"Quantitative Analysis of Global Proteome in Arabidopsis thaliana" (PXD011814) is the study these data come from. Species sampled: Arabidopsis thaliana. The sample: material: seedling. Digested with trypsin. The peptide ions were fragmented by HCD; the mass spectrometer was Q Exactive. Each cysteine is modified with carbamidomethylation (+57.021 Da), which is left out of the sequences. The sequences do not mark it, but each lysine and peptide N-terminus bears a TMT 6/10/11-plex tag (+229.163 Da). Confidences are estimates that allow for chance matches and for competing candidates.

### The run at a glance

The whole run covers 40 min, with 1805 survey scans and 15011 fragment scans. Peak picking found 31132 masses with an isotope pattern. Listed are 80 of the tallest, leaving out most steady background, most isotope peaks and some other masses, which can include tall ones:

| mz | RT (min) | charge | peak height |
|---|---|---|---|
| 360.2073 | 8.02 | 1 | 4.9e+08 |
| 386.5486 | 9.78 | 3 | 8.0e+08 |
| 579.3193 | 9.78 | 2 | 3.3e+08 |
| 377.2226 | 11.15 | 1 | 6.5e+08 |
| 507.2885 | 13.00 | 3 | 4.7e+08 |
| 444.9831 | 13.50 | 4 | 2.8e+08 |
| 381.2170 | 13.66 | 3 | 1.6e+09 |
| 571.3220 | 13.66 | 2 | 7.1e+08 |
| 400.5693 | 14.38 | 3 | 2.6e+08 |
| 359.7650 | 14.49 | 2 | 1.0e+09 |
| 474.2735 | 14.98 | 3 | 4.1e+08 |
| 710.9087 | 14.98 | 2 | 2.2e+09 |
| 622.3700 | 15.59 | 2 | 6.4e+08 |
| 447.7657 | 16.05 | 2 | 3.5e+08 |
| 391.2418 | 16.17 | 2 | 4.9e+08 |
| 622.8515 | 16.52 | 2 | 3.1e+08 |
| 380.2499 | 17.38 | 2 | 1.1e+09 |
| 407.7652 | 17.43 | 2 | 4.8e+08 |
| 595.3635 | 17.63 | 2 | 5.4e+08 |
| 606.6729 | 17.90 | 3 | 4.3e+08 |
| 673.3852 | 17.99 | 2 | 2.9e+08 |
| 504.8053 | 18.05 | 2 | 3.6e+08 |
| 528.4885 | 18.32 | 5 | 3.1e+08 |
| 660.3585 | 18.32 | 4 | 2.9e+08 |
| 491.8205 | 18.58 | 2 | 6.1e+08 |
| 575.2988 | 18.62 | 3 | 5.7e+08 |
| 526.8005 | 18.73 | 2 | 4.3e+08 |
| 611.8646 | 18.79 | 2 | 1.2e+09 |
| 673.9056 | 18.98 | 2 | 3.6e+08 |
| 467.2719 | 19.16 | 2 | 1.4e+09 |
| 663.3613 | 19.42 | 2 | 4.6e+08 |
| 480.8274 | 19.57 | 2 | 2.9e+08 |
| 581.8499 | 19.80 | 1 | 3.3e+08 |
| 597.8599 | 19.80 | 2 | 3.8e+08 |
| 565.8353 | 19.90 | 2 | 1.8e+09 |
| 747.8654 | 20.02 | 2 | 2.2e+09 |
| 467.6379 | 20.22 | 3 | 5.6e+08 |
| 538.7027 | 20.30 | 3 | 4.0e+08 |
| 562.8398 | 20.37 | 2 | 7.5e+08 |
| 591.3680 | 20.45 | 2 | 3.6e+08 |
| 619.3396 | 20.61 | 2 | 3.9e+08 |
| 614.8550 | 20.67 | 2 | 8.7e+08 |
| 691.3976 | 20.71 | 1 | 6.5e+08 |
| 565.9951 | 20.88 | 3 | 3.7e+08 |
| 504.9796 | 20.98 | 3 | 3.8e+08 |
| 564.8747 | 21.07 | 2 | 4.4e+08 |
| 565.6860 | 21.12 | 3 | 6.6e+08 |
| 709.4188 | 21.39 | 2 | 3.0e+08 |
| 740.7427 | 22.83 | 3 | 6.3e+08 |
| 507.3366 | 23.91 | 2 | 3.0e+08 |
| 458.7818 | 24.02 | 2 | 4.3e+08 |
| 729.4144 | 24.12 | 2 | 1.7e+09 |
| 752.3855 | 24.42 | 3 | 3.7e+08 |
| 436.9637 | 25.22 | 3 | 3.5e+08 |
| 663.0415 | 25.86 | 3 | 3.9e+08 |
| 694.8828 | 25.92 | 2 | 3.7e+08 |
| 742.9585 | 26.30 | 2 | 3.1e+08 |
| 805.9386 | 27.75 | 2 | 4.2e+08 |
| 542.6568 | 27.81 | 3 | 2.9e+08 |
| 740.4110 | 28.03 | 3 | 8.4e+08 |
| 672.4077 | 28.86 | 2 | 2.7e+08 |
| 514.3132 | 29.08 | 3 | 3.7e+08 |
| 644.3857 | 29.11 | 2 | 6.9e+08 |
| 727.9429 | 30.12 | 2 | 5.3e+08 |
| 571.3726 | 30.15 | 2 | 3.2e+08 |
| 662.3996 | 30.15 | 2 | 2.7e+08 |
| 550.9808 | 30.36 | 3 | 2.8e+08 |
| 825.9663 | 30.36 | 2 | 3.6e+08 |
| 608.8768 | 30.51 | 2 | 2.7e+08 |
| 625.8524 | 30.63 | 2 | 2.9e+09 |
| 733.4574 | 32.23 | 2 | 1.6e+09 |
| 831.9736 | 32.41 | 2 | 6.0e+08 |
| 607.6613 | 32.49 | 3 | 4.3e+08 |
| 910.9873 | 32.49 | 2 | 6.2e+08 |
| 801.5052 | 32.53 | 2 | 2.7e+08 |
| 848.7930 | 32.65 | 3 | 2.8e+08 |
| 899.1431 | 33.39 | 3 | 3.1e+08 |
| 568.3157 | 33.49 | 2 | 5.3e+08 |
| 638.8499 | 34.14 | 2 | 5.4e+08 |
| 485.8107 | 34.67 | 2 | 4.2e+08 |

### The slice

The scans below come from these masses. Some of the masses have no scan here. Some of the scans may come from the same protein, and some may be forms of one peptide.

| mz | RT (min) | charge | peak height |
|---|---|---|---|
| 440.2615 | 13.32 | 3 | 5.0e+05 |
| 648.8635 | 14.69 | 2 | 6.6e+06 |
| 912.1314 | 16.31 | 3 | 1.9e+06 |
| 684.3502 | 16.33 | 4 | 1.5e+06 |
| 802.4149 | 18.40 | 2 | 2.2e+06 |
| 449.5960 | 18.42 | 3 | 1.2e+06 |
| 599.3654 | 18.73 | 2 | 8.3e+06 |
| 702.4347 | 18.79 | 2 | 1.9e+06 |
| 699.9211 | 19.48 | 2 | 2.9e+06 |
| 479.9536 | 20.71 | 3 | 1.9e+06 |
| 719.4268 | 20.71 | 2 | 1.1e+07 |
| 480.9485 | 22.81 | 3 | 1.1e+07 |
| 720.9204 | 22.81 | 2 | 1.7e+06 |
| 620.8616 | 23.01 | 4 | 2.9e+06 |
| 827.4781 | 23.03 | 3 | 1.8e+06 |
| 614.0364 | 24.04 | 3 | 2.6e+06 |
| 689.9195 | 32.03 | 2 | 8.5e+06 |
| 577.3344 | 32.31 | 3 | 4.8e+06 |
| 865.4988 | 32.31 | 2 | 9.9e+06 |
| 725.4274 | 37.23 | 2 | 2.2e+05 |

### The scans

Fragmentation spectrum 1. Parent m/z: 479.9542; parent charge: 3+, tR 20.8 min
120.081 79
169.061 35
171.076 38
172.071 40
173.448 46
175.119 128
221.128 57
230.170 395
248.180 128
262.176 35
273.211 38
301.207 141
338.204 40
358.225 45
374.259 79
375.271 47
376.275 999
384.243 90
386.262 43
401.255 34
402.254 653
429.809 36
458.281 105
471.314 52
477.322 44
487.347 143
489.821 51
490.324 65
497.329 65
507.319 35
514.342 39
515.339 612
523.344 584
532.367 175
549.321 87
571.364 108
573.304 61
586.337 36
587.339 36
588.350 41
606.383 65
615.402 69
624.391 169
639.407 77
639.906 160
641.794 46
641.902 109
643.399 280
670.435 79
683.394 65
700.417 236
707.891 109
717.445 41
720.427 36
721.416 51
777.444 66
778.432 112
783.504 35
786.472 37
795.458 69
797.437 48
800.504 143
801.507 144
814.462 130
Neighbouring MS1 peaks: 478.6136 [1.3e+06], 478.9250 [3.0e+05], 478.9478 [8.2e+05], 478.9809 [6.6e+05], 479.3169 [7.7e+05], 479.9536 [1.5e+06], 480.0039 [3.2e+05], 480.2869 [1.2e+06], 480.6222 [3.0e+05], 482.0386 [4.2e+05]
Matched peaks: y1 +K at 376.275; y2 +F at 523.344; y2^2+ at 262.176; y3 +T at 624.391; y5 +GN at 795.458; b1 +A at 301.207; b2 +T at 402.254; b3 +L at 515.339; b4 +Q at 643.399; b5 +G at 700.417; b6 +N at 814.462; y3-H2O at 606.383; y4-H2O at 720.427; y5-H2O at 777.444; y5-NH3 at 778.432; b2-H2O at 384.243; b3-H2O at 497.329; b5-NH3 at 683.394; b6-NH3 at 797.437; a1 at 273.211; a2 at 374.259; a3 at 487.347; a4 at 615.402; a6 at 786.472; internal-GN at 172.071; immonium F at 120.081; tag ion at 230.170
Suggested sequence: ATLQGNTFK, 0.99

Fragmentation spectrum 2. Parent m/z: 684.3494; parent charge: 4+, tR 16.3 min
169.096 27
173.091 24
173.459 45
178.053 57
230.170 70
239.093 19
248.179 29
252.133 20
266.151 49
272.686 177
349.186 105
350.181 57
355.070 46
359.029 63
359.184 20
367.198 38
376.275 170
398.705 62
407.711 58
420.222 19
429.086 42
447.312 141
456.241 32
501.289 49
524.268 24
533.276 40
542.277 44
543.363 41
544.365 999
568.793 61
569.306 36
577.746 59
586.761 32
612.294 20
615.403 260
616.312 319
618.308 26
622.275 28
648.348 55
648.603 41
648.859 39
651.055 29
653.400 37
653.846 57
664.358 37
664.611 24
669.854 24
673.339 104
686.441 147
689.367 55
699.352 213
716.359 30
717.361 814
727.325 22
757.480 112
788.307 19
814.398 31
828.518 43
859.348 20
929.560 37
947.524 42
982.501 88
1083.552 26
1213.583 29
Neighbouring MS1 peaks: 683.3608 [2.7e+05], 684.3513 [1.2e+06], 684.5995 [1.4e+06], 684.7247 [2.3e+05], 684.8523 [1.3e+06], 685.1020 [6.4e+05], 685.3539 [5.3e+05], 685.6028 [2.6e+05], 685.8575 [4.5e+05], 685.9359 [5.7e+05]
Matched peaks: y1 +K at 376.275; y2 +A at 447.312; y3 +P at 544.365; y3^2+ at 272.686; y4 +A at 615.403; y5 +A at 686.441; y6 +A at 757.480; y7 +A at 828.518; y8 +T at 929.560; b3 +AAE at 501.289; b4 +D at 616.312; b5 +T at 717.361; b8 +PPA at 982.501; b9 +T at 1083.552; b5-H2O at 699.352; a5 at 689.367; internal-PA at 169.096; internal-AT at 173.091; internal-PPA at 266.151; internal-TPPA at 367.198; tag ion at 230.170
Suggested sequence: AAEDTPPATASSDSSSTTAAAAPAK, 0.99

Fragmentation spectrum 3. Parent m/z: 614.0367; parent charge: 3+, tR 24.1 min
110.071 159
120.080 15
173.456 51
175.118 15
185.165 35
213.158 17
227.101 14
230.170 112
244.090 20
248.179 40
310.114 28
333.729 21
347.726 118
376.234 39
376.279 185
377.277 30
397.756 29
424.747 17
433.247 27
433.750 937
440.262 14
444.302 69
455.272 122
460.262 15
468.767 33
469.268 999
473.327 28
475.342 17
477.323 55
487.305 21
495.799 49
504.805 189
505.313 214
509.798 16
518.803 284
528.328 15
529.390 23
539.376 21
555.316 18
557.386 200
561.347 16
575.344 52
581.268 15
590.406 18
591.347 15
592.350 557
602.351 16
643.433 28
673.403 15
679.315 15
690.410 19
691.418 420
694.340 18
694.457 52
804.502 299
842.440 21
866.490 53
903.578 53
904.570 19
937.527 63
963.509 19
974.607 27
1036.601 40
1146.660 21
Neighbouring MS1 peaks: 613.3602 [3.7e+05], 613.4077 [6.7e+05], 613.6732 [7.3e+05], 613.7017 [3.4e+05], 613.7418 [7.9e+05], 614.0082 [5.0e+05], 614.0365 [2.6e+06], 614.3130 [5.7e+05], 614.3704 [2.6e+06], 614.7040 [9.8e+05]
Matched peaks: y1 +K at 376.279; y2 +E at 505.313; y3 +S at 592.350; y4 +V at 691.418; y5 +L at 804.502; y6 +V at 903.578; y7 +A at 974.607; y9 +GD at 1146.660; b2 +IT at 444.302; b3 +L at 557.386; b4^2+ +H at 347.726; b5^2+ +G at 376.234; b6 +D at 866.490; b6^2+ at 433.750; b7 +A at 937.527; b7^2+ at 469.268; b8 +V at 1036.601; b8^2+ at 518.803; b9^2+ +L at 575.344; y2-H2O at 487.305; y4-H2O at 673.403; b3-H2O at 539.376; b6-H2O^2+ at 424.747; b7-H2O^2+ at 460.262; b8-H2O^2+ at 509.798; a3 at 529.390; internal-VL-CO at 185.165; internal-VL at 213.158; internal-GDA at 244.090; internal-HGD at 310.114; immonium H at 110.071; tag ion at 230.170
Suggested sequence: ITLHGDAVLVSEK, 0.99

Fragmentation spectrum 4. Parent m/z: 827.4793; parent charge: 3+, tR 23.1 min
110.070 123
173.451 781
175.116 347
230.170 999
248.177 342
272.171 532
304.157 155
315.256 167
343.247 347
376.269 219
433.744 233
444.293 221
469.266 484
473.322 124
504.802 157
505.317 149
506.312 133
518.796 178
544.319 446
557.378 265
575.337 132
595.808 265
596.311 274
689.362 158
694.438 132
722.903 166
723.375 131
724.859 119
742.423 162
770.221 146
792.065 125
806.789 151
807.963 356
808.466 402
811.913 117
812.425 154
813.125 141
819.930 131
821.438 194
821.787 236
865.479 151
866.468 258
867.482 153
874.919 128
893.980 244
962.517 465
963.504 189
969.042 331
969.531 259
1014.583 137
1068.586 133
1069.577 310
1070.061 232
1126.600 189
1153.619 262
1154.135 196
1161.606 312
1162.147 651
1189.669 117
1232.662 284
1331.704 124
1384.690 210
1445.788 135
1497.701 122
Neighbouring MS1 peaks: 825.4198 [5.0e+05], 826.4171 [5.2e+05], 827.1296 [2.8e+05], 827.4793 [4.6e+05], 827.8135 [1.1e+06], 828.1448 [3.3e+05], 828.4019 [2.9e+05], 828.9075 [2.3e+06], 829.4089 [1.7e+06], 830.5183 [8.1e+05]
Relative to scan 3, this peptide measures about 640.33 Da heavier. Shared peaks include scan 3's b2, b3, b6^2+, b7^2+, b8^2+ and b9^2+. Shifted by that mass: that scan's y3 to 1232.662 (y9 here).
Matched peaks: y1 +R at 175.116; y5 at 544.319; y9 at 1232.662; y11^2+ +LV at 722.903; y13^2+ +AV at 807.963; y14^2+ +D at 865.479; y15^2+ +G at 893.980; y16^2+ +H at 962.517; y18^2+ +TL at 1069.577; b1 +I at 343.247; b2 +T at 444.293; b3 +L at 557.378; b4 +H at 694.438; b6 +GD at 866.468; b6^2+ at 433.744; b7^2+ +A at 469.266; b8^2+ +V at 518.796; b9^2+ +L at 575.337; b14^2+ at 969.042; b16^2+ +QA at 1068.586; a1 at 315.256; p-NH3^3+ at 821.787; internal-SEKD at 689.362; immonium H at 110.070; y13^2+ iso1 at 808.466
Suggested sequence: ITLHGDAVLVSEKDQAAVR, 0.99

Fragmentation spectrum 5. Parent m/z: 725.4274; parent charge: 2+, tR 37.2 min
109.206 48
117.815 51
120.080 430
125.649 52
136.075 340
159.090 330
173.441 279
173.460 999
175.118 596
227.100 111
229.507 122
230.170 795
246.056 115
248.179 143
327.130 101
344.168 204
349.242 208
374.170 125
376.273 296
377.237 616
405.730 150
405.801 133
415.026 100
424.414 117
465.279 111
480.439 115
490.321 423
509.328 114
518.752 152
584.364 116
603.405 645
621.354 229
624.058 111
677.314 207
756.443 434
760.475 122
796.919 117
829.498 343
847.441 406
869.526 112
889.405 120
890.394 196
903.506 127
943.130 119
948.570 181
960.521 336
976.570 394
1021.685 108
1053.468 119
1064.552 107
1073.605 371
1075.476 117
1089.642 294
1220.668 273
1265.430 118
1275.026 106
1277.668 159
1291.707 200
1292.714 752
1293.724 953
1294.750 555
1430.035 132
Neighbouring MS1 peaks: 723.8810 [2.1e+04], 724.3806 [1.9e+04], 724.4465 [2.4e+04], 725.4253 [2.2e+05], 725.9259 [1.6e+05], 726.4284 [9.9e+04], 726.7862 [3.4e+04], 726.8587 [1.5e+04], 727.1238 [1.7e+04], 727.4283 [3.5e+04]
Matched peaks: y1 +R at 175.118; y4 +FLW at 621.354; y6 +PE at 847.441; y7 +L at 960.521; y8 +I at 1073.605; b1 +F at 377.237; b2 +I at 490.321; b3 +L at 603.405; b5 +PE at 829.498; b6 +F at 976.570; b7 +L at 1089.642; y2-NH3 at 344.168; a1 at 349.242; a6 at 948.570; internal-PEF at 374.170; immonium F at 120.080; immonium W at 159.090; tag ion at 230.170
Suggested sequence: FILPEFLWR, 0.99

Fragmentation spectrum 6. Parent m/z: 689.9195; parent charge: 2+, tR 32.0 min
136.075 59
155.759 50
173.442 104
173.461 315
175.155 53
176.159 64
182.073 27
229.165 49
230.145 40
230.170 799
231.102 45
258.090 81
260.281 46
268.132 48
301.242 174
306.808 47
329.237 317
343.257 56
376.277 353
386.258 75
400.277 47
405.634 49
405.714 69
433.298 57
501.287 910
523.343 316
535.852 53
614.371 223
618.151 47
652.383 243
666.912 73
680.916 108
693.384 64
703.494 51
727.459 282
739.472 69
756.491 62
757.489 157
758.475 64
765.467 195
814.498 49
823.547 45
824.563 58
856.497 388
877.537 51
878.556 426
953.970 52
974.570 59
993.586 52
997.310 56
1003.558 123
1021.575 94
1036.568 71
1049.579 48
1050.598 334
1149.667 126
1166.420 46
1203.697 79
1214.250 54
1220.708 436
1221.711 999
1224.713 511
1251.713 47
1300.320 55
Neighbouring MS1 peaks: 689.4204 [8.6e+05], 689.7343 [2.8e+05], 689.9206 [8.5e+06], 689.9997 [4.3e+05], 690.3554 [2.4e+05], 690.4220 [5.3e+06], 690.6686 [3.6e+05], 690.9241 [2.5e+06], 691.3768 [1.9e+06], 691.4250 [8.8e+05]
Matched peaks: y1 +K at 376.277; y2 +F at 523.343; y3 +E at 652.383; y4 +L at 765.467; y5 +I at 878.556; y6 +D at 993.586; y7 +G at 1050.598; b1 +V at 329.237; b2 +G at 386.258; b3 +D at 501.287; b4 +I at 614.371; b5 +L at 727.459; b6 +E at 856.497; b7 +F at 1003.558; a1 at 301.242; p-H2O^2+ at 680.916; tag ion at 230.170
Suggested sequence: VGDILEFK, 0.99

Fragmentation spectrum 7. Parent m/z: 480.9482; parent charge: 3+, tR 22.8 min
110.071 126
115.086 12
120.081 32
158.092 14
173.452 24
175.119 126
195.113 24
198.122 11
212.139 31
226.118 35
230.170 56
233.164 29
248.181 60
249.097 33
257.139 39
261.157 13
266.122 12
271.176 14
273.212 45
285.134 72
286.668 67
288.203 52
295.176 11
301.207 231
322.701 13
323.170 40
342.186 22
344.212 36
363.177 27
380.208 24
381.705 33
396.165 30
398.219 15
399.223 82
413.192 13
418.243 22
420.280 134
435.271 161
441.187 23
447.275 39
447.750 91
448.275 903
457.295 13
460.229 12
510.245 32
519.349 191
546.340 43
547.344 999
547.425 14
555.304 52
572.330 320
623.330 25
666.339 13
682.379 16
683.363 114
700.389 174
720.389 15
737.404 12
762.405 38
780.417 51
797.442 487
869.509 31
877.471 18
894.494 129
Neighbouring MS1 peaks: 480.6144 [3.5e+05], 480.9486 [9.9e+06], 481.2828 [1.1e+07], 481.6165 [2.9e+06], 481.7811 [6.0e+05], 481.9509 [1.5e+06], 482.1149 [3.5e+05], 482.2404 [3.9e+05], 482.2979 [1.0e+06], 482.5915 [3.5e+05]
Matched peaks: y1 +R at 175.119; y2 +I at 288.203; y3 +F at 435.271; y4 +H at 572.330; y4^2+ at 286.668; y5 +Q at 700.389; y6 +P at 797.442; y6^2+ at 399.223; y7 +P at 894.494; y7^2+ at 447.750; b1 +A at 301.207; b2 +F at 448.275; b3 +V at 547.344; b6 +PPQ at 869.509; y1-NH3 at 158.092; y2-NH3 at 271.176; y3-NH3 at 418.243; y4-NH3 at 555.304; y5-NH3 at 683.363; y5-NH3^2+ at 342.186; y6-NH3 at 780.417; y7-NH3 at 877.471; a1 at 273.212; a2 at 420.280; a3 at 519.349; internal-PP at 195.113; internal-PQ-CO at 198.122; internal-PQ at 226.118; internal-FI-CO at 233.164; internal-HF-CO at 257.139; internal-FI at 261.157; internal-QH at 266.122; internal-HF at 285.134; internal-PPQ at 323.170; internal-PQH at 363.177; internal-HFI at 398.219; internal-QHF at 413.192; internal-PPQH at 460.229; internal-PQHF at 510.245; internal-PQHFI at 623.330; immonium H at 110.071; immonium F at 120.081; tag ion at 230.170
Suggested sequence: AFVPPQHFIR, 0.99

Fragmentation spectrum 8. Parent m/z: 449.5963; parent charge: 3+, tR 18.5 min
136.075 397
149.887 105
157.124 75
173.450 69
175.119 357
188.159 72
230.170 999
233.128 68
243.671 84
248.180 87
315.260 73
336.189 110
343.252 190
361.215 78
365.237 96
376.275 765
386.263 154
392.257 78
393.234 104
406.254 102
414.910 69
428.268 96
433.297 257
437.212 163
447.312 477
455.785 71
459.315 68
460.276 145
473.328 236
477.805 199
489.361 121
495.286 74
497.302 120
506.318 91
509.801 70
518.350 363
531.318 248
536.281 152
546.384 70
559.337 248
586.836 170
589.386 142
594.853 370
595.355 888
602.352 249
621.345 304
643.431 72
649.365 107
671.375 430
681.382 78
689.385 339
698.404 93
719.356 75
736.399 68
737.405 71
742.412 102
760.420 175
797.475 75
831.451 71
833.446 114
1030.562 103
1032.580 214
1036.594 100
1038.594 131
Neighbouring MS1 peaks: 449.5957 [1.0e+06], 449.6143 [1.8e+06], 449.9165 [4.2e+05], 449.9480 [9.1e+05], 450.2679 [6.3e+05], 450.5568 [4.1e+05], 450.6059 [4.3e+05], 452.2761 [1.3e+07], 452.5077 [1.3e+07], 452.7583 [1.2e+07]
Matched peaks: y1 +R at 175.119; y3 +FD at 437.212; y4 +V at 536.281; y5 +L at 649.365; y6 +S at 736.399; y7 +P at 833.446; b4 at 698.404; b5^2+ +L at 406.254; b6^2+ +V at 455.785; b8^2+ +FD at 586.836; b2-NH3 at 497.302; b4-NH3 at 681.382; tag ion at 230.170
Suggested sequence: RQPSLVFDR, 0.90

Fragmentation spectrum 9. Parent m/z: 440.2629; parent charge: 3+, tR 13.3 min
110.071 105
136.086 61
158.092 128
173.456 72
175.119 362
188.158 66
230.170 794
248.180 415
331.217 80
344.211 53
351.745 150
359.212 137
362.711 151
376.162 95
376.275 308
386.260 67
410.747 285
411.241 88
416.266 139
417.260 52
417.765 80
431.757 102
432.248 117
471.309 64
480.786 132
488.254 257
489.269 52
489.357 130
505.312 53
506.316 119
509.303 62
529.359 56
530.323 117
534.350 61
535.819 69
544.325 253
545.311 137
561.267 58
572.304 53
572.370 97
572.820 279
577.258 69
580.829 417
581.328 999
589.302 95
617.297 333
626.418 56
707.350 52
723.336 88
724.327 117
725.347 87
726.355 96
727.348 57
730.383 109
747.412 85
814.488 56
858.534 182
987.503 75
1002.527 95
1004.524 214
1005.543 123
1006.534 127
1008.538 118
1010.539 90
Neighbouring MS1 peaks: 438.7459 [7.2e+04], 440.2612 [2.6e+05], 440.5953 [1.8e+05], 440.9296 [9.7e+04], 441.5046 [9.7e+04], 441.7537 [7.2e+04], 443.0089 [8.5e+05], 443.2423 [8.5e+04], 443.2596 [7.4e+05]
Matched peaks: y1 +R at 175.119; y4^2+ +LKG at 351.745; y5^2+ +E at 416.266; y6^2+ +E at 480.786; b1 +E at 359.212; b2 +E at 488.254; b3 +E at 617.297; b4 +L at 730.383; b5^2+ +K at 544.325; y1-NH3 at 158.092; y3-NH3 at 572.370; y5-NH3 at 814.488; a1 at 331.217; a3 at 589.302; tag ion at 230.170
Suggested sequence: EEELKGR, 0.90; alternatively EEEVKAR, 0.05

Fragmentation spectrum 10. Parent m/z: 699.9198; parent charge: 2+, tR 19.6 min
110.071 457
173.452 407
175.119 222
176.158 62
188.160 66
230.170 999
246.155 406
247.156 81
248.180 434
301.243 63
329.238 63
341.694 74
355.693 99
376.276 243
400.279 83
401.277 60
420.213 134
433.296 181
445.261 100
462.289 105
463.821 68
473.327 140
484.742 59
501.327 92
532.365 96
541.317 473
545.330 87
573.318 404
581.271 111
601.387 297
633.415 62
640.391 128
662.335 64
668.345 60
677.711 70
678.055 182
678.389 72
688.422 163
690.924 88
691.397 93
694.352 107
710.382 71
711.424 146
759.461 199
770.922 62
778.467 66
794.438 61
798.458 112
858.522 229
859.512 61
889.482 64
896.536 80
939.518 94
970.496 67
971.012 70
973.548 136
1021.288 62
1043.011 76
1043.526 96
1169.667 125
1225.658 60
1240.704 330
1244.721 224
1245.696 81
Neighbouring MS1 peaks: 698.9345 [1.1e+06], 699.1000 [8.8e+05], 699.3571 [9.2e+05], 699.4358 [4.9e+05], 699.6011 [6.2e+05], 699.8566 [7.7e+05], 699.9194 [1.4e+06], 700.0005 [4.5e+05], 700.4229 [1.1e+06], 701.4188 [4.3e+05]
Matched peaks: y1 +K at 376.276; y2 +G at 433.296; y4 +PA at 601.387; y5 +S at 688.422; y6 +A at 759.461; y7 +V at 858.522; y8 +D at 973.548; b3 +PVD at 541.317; b4 +V at 640.391; b5 +A at 711.424; b6 +S at 798.458; p-H2O^2+ at 690.924; p-NH3^2+ at 691.397; tag ion at 230.170
Suggested sequence: PVDVASPAGK, 0.99

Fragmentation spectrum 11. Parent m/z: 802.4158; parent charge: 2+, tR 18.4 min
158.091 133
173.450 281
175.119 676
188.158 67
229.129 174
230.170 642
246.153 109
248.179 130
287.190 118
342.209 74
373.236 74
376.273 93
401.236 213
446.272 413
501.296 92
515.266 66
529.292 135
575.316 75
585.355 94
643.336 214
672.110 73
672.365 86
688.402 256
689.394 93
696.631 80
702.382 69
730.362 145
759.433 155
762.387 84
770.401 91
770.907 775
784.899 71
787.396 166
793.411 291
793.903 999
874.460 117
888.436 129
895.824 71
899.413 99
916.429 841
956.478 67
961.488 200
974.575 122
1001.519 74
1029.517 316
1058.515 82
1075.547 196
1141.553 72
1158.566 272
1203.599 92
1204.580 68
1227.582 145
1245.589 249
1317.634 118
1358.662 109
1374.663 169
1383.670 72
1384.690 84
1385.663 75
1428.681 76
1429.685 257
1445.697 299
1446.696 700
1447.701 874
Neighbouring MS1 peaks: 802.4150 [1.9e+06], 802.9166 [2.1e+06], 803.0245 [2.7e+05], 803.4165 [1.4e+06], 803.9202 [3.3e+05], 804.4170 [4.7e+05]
Matched peaks: y1 +R at 175.119; y2 +A at 246.153; y4 +SL at 446.272; y5 +E at 575.316; y6 +I at 688.402; y8 +GE at 874.460; y9 +S at 961.488; y10 +N at 1075.547; y11 +Q at 1203.599; y12 +N at 1317.634; b1 +G at 287.190; b2 +N at 401.236; b3 +Q at 529.292; b4 +N at 643.336; b5 +S at 730.362; b6 +G at 787.396; b7 +E at 916.429; b8 +I at 1029.517; b9 +E at 1158.566; b10 +S at 1245.589; b11 +L at 1358.662; b12 +A at 1429.685; y1-NH3 at 158.091; y2-NH3 at 229.129; y3-NH3 at 342.209; y10-NH3 at 1058.515; b7-NH3 at 899.413; b9-NH3 at 1141.553; b10-H2O at 1227.582; a2 at 373.236; a3 at 501.296; a7 at 888.436; a8 at 1001.519; p-H2O^2+ at 793.411; p-NH3^2+ at 793.903; tag ion at 230.170
Suggested sequence: GNQNSGEIESLAR, 0.99

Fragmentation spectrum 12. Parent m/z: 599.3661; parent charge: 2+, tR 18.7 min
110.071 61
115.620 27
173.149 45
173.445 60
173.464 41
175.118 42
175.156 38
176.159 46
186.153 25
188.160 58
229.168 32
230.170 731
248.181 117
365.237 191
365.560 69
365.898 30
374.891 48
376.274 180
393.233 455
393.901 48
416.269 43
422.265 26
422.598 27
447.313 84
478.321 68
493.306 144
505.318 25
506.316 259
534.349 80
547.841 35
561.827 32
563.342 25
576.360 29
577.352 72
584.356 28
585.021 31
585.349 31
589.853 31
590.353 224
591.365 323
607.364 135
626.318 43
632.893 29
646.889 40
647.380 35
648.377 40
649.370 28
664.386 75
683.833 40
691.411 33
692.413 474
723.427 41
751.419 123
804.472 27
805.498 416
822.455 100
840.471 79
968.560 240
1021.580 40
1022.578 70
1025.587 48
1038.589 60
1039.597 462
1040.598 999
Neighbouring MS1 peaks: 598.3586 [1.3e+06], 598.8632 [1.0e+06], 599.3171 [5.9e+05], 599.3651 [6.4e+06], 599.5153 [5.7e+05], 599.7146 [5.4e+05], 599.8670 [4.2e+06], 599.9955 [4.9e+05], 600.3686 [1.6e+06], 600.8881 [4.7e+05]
Matched peaks: y1 +K at 376.274; y2 +A at 447.313; y3 +S at 534.349; y4 +G at 591.365; y5 +T at 692.413; y6 +L at 805.498; b1 +Y at 393.233; b2 +L at 506.316; b3 +T at 607.364; b4 +G at 664.386; b5 +S at 751.419; b6 +A at 822.455; a1 at 365.237; a2 at 478.321; a5 at 723.427; tag ion at 230.170
Suggested sequence: YLTGSAK, 0.99

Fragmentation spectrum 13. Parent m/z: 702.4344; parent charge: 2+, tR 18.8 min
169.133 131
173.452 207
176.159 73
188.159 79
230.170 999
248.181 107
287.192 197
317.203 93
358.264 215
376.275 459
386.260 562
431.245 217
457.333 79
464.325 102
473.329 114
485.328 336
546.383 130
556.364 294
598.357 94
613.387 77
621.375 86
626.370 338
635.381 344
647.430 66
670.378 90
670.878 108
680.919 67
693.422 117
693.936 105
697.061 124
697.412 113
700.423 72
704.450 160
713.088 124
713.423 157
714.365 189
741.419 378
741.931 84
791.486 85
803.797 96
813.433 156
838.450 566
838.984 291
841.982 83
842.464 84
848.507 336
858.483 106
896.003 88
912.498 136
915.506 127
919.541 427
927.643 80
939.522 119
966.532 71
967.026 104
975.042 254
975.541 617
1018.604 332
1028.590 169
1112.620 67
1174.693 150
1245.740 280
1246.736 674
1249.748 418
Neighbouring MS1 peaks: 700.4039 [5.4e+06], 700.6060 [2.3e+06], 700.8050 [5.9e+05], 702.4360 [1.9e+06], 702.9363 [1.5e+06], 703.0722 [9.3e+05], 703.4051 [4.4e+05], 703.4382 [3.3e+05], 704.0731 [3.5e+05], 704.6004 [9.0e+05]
Matched peaks: y1 +K at 376.275; y3 +GL at 546.383; y4 +T at 647.430; y5 +G at 704.450; y6 +S at 791.486; y7 +G at 848.507; y8 +A at 919.541; y9 +V at 1018.604; b1 +G at 287.192; b2 +V at 386.260; b3 +V at 485.328; b4 +A at 556.364; b5 +G at 613.387; b6 +S at 700.423; b8 +GT at 858.483; b9 +G at 915.506; b10 +L at 1028.590; a2 at 358.264; a3 at 457.333; p-H2O^2+ at 693.422; tag ion at 230.170
Suggested sequence: GVVAGSGTGLK, 0.99
Further peaks fit a co-eluting peptide: SNPGEVVKPDSYK (3+), giving b2 at 431.245; y3 at 626.370; b5 at 714.365; b6 at 813.433; y5 at 838.450; b7 at 912.498

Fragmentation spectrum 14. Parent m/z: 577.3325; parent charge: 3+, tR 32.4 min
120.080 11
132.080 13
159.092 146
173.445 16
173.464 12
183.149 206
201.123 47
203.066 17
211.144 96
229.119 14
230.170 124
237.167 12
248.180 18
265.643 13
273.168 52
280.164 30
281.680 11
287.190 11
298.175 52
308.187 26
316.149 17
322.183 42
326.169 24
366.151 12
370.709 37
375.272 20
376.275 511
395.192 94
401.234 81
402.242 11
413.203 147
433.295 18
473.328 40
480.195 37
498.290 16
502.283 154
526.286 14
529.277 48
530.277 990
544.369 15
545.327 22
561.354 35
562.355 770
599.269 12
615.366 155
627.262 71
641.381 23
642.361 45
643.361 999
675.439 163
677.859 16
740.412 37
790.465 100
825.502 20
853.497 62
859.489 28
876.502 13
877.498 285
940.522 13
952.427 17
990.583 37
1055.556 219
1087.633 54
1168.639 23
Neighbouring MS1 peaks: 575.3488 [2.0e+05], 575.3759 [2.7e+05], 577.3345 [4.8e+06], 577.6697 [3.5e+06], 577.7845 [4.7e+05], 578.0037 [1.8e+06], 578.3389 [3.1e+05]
Matched peaks: y1 +K at 376.275; y2 +W at 562.355; y2^2+ at 281.680; y3 +L at 675.439; y4 +D at 790.465; y5 +S at 877.498; y6 +I at 990.583; y7 +P at 1087.633; b1 +G at 287.190; b2 +N at 401.234; b3 +E at 530.277; b4 +I at 643.361; b5 +P at 740.412; b6 +I at 853.497; b7 +S at 940.522; b8 +D at 1055.556; b9 +L at 1168.639; y2-NH3 at 545.327; y2-NH3^2+ at 273.168; y5-H2O at 859.489; a3 at 502.283; a4 at 615.366; a6 at 825.502; internal-IP-CO at 183.149; internal-IS at 201.123; internal-SD at 203.066; internal-IP at 211.144; internal-DL at 229.119; internal-PIS-H2O at 280.164; internal-PIS at 298.175; internal-ISD at 316.149; internal-PISD at 413.203; internal-PISDL at 526.286; immonium W at 159.092; tag ion at 230.170
Suggested sequence: GNEIPISDLWK, 0.99

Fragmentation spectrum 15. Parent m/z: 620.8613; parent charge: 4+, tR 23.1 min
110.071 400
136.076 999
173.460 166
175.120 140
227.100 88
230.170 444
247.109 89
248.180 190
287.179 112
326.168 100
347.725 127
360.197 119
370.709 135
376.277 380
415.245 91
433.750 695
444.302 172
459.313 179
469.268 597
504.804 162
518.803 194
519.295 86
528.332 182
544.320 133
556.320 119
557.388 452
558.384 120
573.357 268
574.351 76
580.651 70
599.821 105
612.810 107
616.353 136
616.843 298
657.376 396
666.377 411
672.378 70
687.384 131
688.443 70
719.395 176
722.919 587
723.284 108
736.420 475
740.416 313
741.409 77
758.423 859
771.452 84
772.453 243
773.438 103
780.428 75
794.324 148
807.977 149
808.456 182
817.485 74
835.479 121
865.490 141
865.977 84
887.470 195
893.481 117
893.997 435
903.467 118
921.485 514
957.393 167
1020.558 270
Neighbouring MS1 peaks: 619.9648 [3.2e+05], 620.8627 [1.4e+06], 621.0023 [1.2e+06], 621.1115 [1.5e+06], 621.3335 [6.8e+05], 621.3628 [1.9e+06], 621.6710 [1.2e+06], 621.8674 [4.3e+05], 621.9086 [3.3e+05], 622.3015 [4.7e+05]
Same neutral mass as scan 4, in a different charge state and at about the same time. Shared peaks include that scan's b7^2+, b8^2+, y1, y5, y11^2+, y13^2+, y14^2+ and y15^2+.
Matched peaks: y1 +R at 175.120; y5 at 544.320; y9^2+ at 616.843; y10^2+ +V at 666.377; y11^2+ +L at 722.919; y12^2+ +V at 772.453; y13^2+ +A at 807.977; y14^2+ +D at 865.490; y15^2+ +G at 893.997; b2 +IT at 444.302; b3 +L at 557.388; b4^2+ +H at 347.725; b6^2+ +GD at 433.750; b7^2+ +A at 469.268; b8^2+ +V at 518.803; b17^3+ at 736.420; y10-H2O^2+ at 657.376; p-H2O^4+ at 616.353; immonium H at 110.071; tag ion at 230.170
Suggested sequence: ITLHGDAVLVSEKDQAAVR, 0.99

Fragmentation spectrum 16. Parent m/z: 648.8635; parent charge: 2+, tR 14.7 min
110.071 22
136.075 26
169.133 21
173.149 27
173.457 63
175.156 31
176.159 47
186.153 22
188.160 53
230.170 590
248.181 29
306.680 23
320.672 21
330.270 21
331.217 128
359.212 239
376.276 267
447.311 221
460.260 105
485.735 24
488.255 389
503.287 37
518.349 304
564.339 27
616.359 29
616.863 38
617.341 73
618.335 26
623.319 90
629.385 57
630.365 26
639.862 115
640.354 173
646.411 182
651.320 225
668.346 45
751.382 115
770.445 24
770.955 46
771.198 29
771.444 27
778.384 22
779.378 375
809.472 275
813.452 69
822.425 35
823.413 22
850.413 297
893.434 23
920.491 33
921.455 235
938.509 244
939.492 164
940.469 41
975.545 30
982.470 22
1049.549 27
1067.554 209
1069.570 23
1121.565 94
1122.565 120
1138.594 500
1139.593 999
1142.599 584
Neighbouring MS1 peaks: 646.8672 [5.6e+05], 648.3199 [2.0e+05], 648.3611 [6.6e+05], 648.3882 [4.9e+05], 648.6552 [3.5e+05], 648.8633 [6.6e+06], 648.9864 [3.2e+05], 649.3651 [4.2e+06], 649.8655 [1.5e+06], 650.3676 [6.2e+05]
Matched peaks: y1 +K at 376.276; y2 +A at 447.311; y3 +A at 518.349; y4 +Q at 646.411; y5 +Y at 809.472; y6 +E at 938.509; b1 +E at 359.212; b2 +E at 488.255; b3 +Y at 651.320; b4 +Q at 779.378; b5 +A at 850.413; b6 +A at 921.455; y4-NH3 at 629.385; a1 at 331.217; a2 at 460.260; a3 at 623.319; a4 at 751.382; a5 at 822.425; p-H2O^2+ at 639.862; p-NH3^2+ at 640.354; immonium Y at 136.075; tag ion at 230.170
Suggested sequence: EEYQAAK, 0.99

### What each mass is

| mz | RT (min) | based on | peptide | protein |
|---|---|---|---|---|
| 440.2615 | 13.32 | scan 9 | EEELKGR | DRP2A (or a close relative) |
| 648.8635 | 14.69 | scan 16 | EEYQAAK | HOZ |
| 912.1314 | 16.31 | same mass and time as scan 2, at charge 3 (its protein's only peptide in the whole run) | AAEDTPPATASSDSSSTTAAAAPAK | PSAE2 (rests on one peptide) |
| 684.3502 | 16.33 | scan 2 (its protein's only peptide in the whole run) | AAEDTPPATASSDSSSTTAAAAPAK | PSAE2 (rests on one peptide) |
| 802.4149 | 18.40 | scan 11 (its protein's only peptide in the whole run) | GNQNSGEIESLAR | CYS3 (rests on one peptide) |
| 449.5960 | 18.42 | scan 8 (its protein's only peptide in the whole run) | RQPSLVFDR | EXA1 (rests on one peptide) |
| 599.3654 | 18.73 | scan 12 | YLTGSAK | CCR1 (or a close relative) |
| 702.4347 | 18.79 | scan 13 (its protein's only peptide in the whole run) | GVVAGSGTGLK | CTEXP (rests on one peptide) |
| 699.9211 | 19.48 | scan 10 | PVDVASPAGK | CCR1 |
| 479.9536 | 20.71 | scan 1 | ATLQGNTFK | HOZ |
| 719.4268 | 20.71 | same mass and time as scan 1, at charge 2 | ATLQGNTFK | HOZ |
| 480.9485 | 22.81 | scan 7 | AFVPPQHFIR | DRP2A (or a close relative) |
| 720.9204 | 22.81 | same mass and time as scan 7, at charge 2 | AFVPPQHFIR | DRP2A (or a close relative) |
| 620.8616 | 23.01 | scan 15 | ITLHGDAVLVSEKDQAAVR | HOZ |
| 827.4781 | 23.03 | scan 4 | ITLHGDAVLVSEKDQAAVR | HOZ |
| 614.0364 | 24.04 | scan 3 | ITLHGDAVLVSEK | HOZ |
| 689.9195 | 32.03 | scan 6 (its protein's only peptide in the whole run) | VGDILEFK | At2g44790 (rests on one peptide) |
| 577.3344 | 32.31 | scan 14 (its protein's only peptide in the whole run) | GNEIPISDLWK | At2g37240 (rests on one peptide) |
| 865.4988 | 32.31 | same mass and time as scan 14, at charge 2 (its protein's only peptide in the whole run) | GNEIPISDLWK | At2g37240 (rests on one peptide) |
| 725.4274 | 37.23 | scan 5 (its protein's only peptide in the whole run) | FILPEFLWR | CYP86A2 (rests on one peptide) |

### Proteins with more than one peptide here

- Scans 1, 3, 4, 15 and 16: 4 peptides of Non-canonical heme oxygenase HOZ, chloroplastic (HOZ, Q8LDU1). These scans cover residues 161-179, 226-232 and 284-292 of its 321 residues.
- Scans 7 and 9: 2 peptides of Dynamin-2A (DRP2A, Q9SE83). These scans cover residues 488-497 and 509-515 of its 914 residues. Each could also come from a close relative.
- Scans 10 and 12: 2 peptides of Cinnamoyl-CoA reductase 1 (CCR1, Q9S9N9). These scans cover residues 2-11 and 210-216 of its 344 residues. 1 of the peptides could also come from a close relative.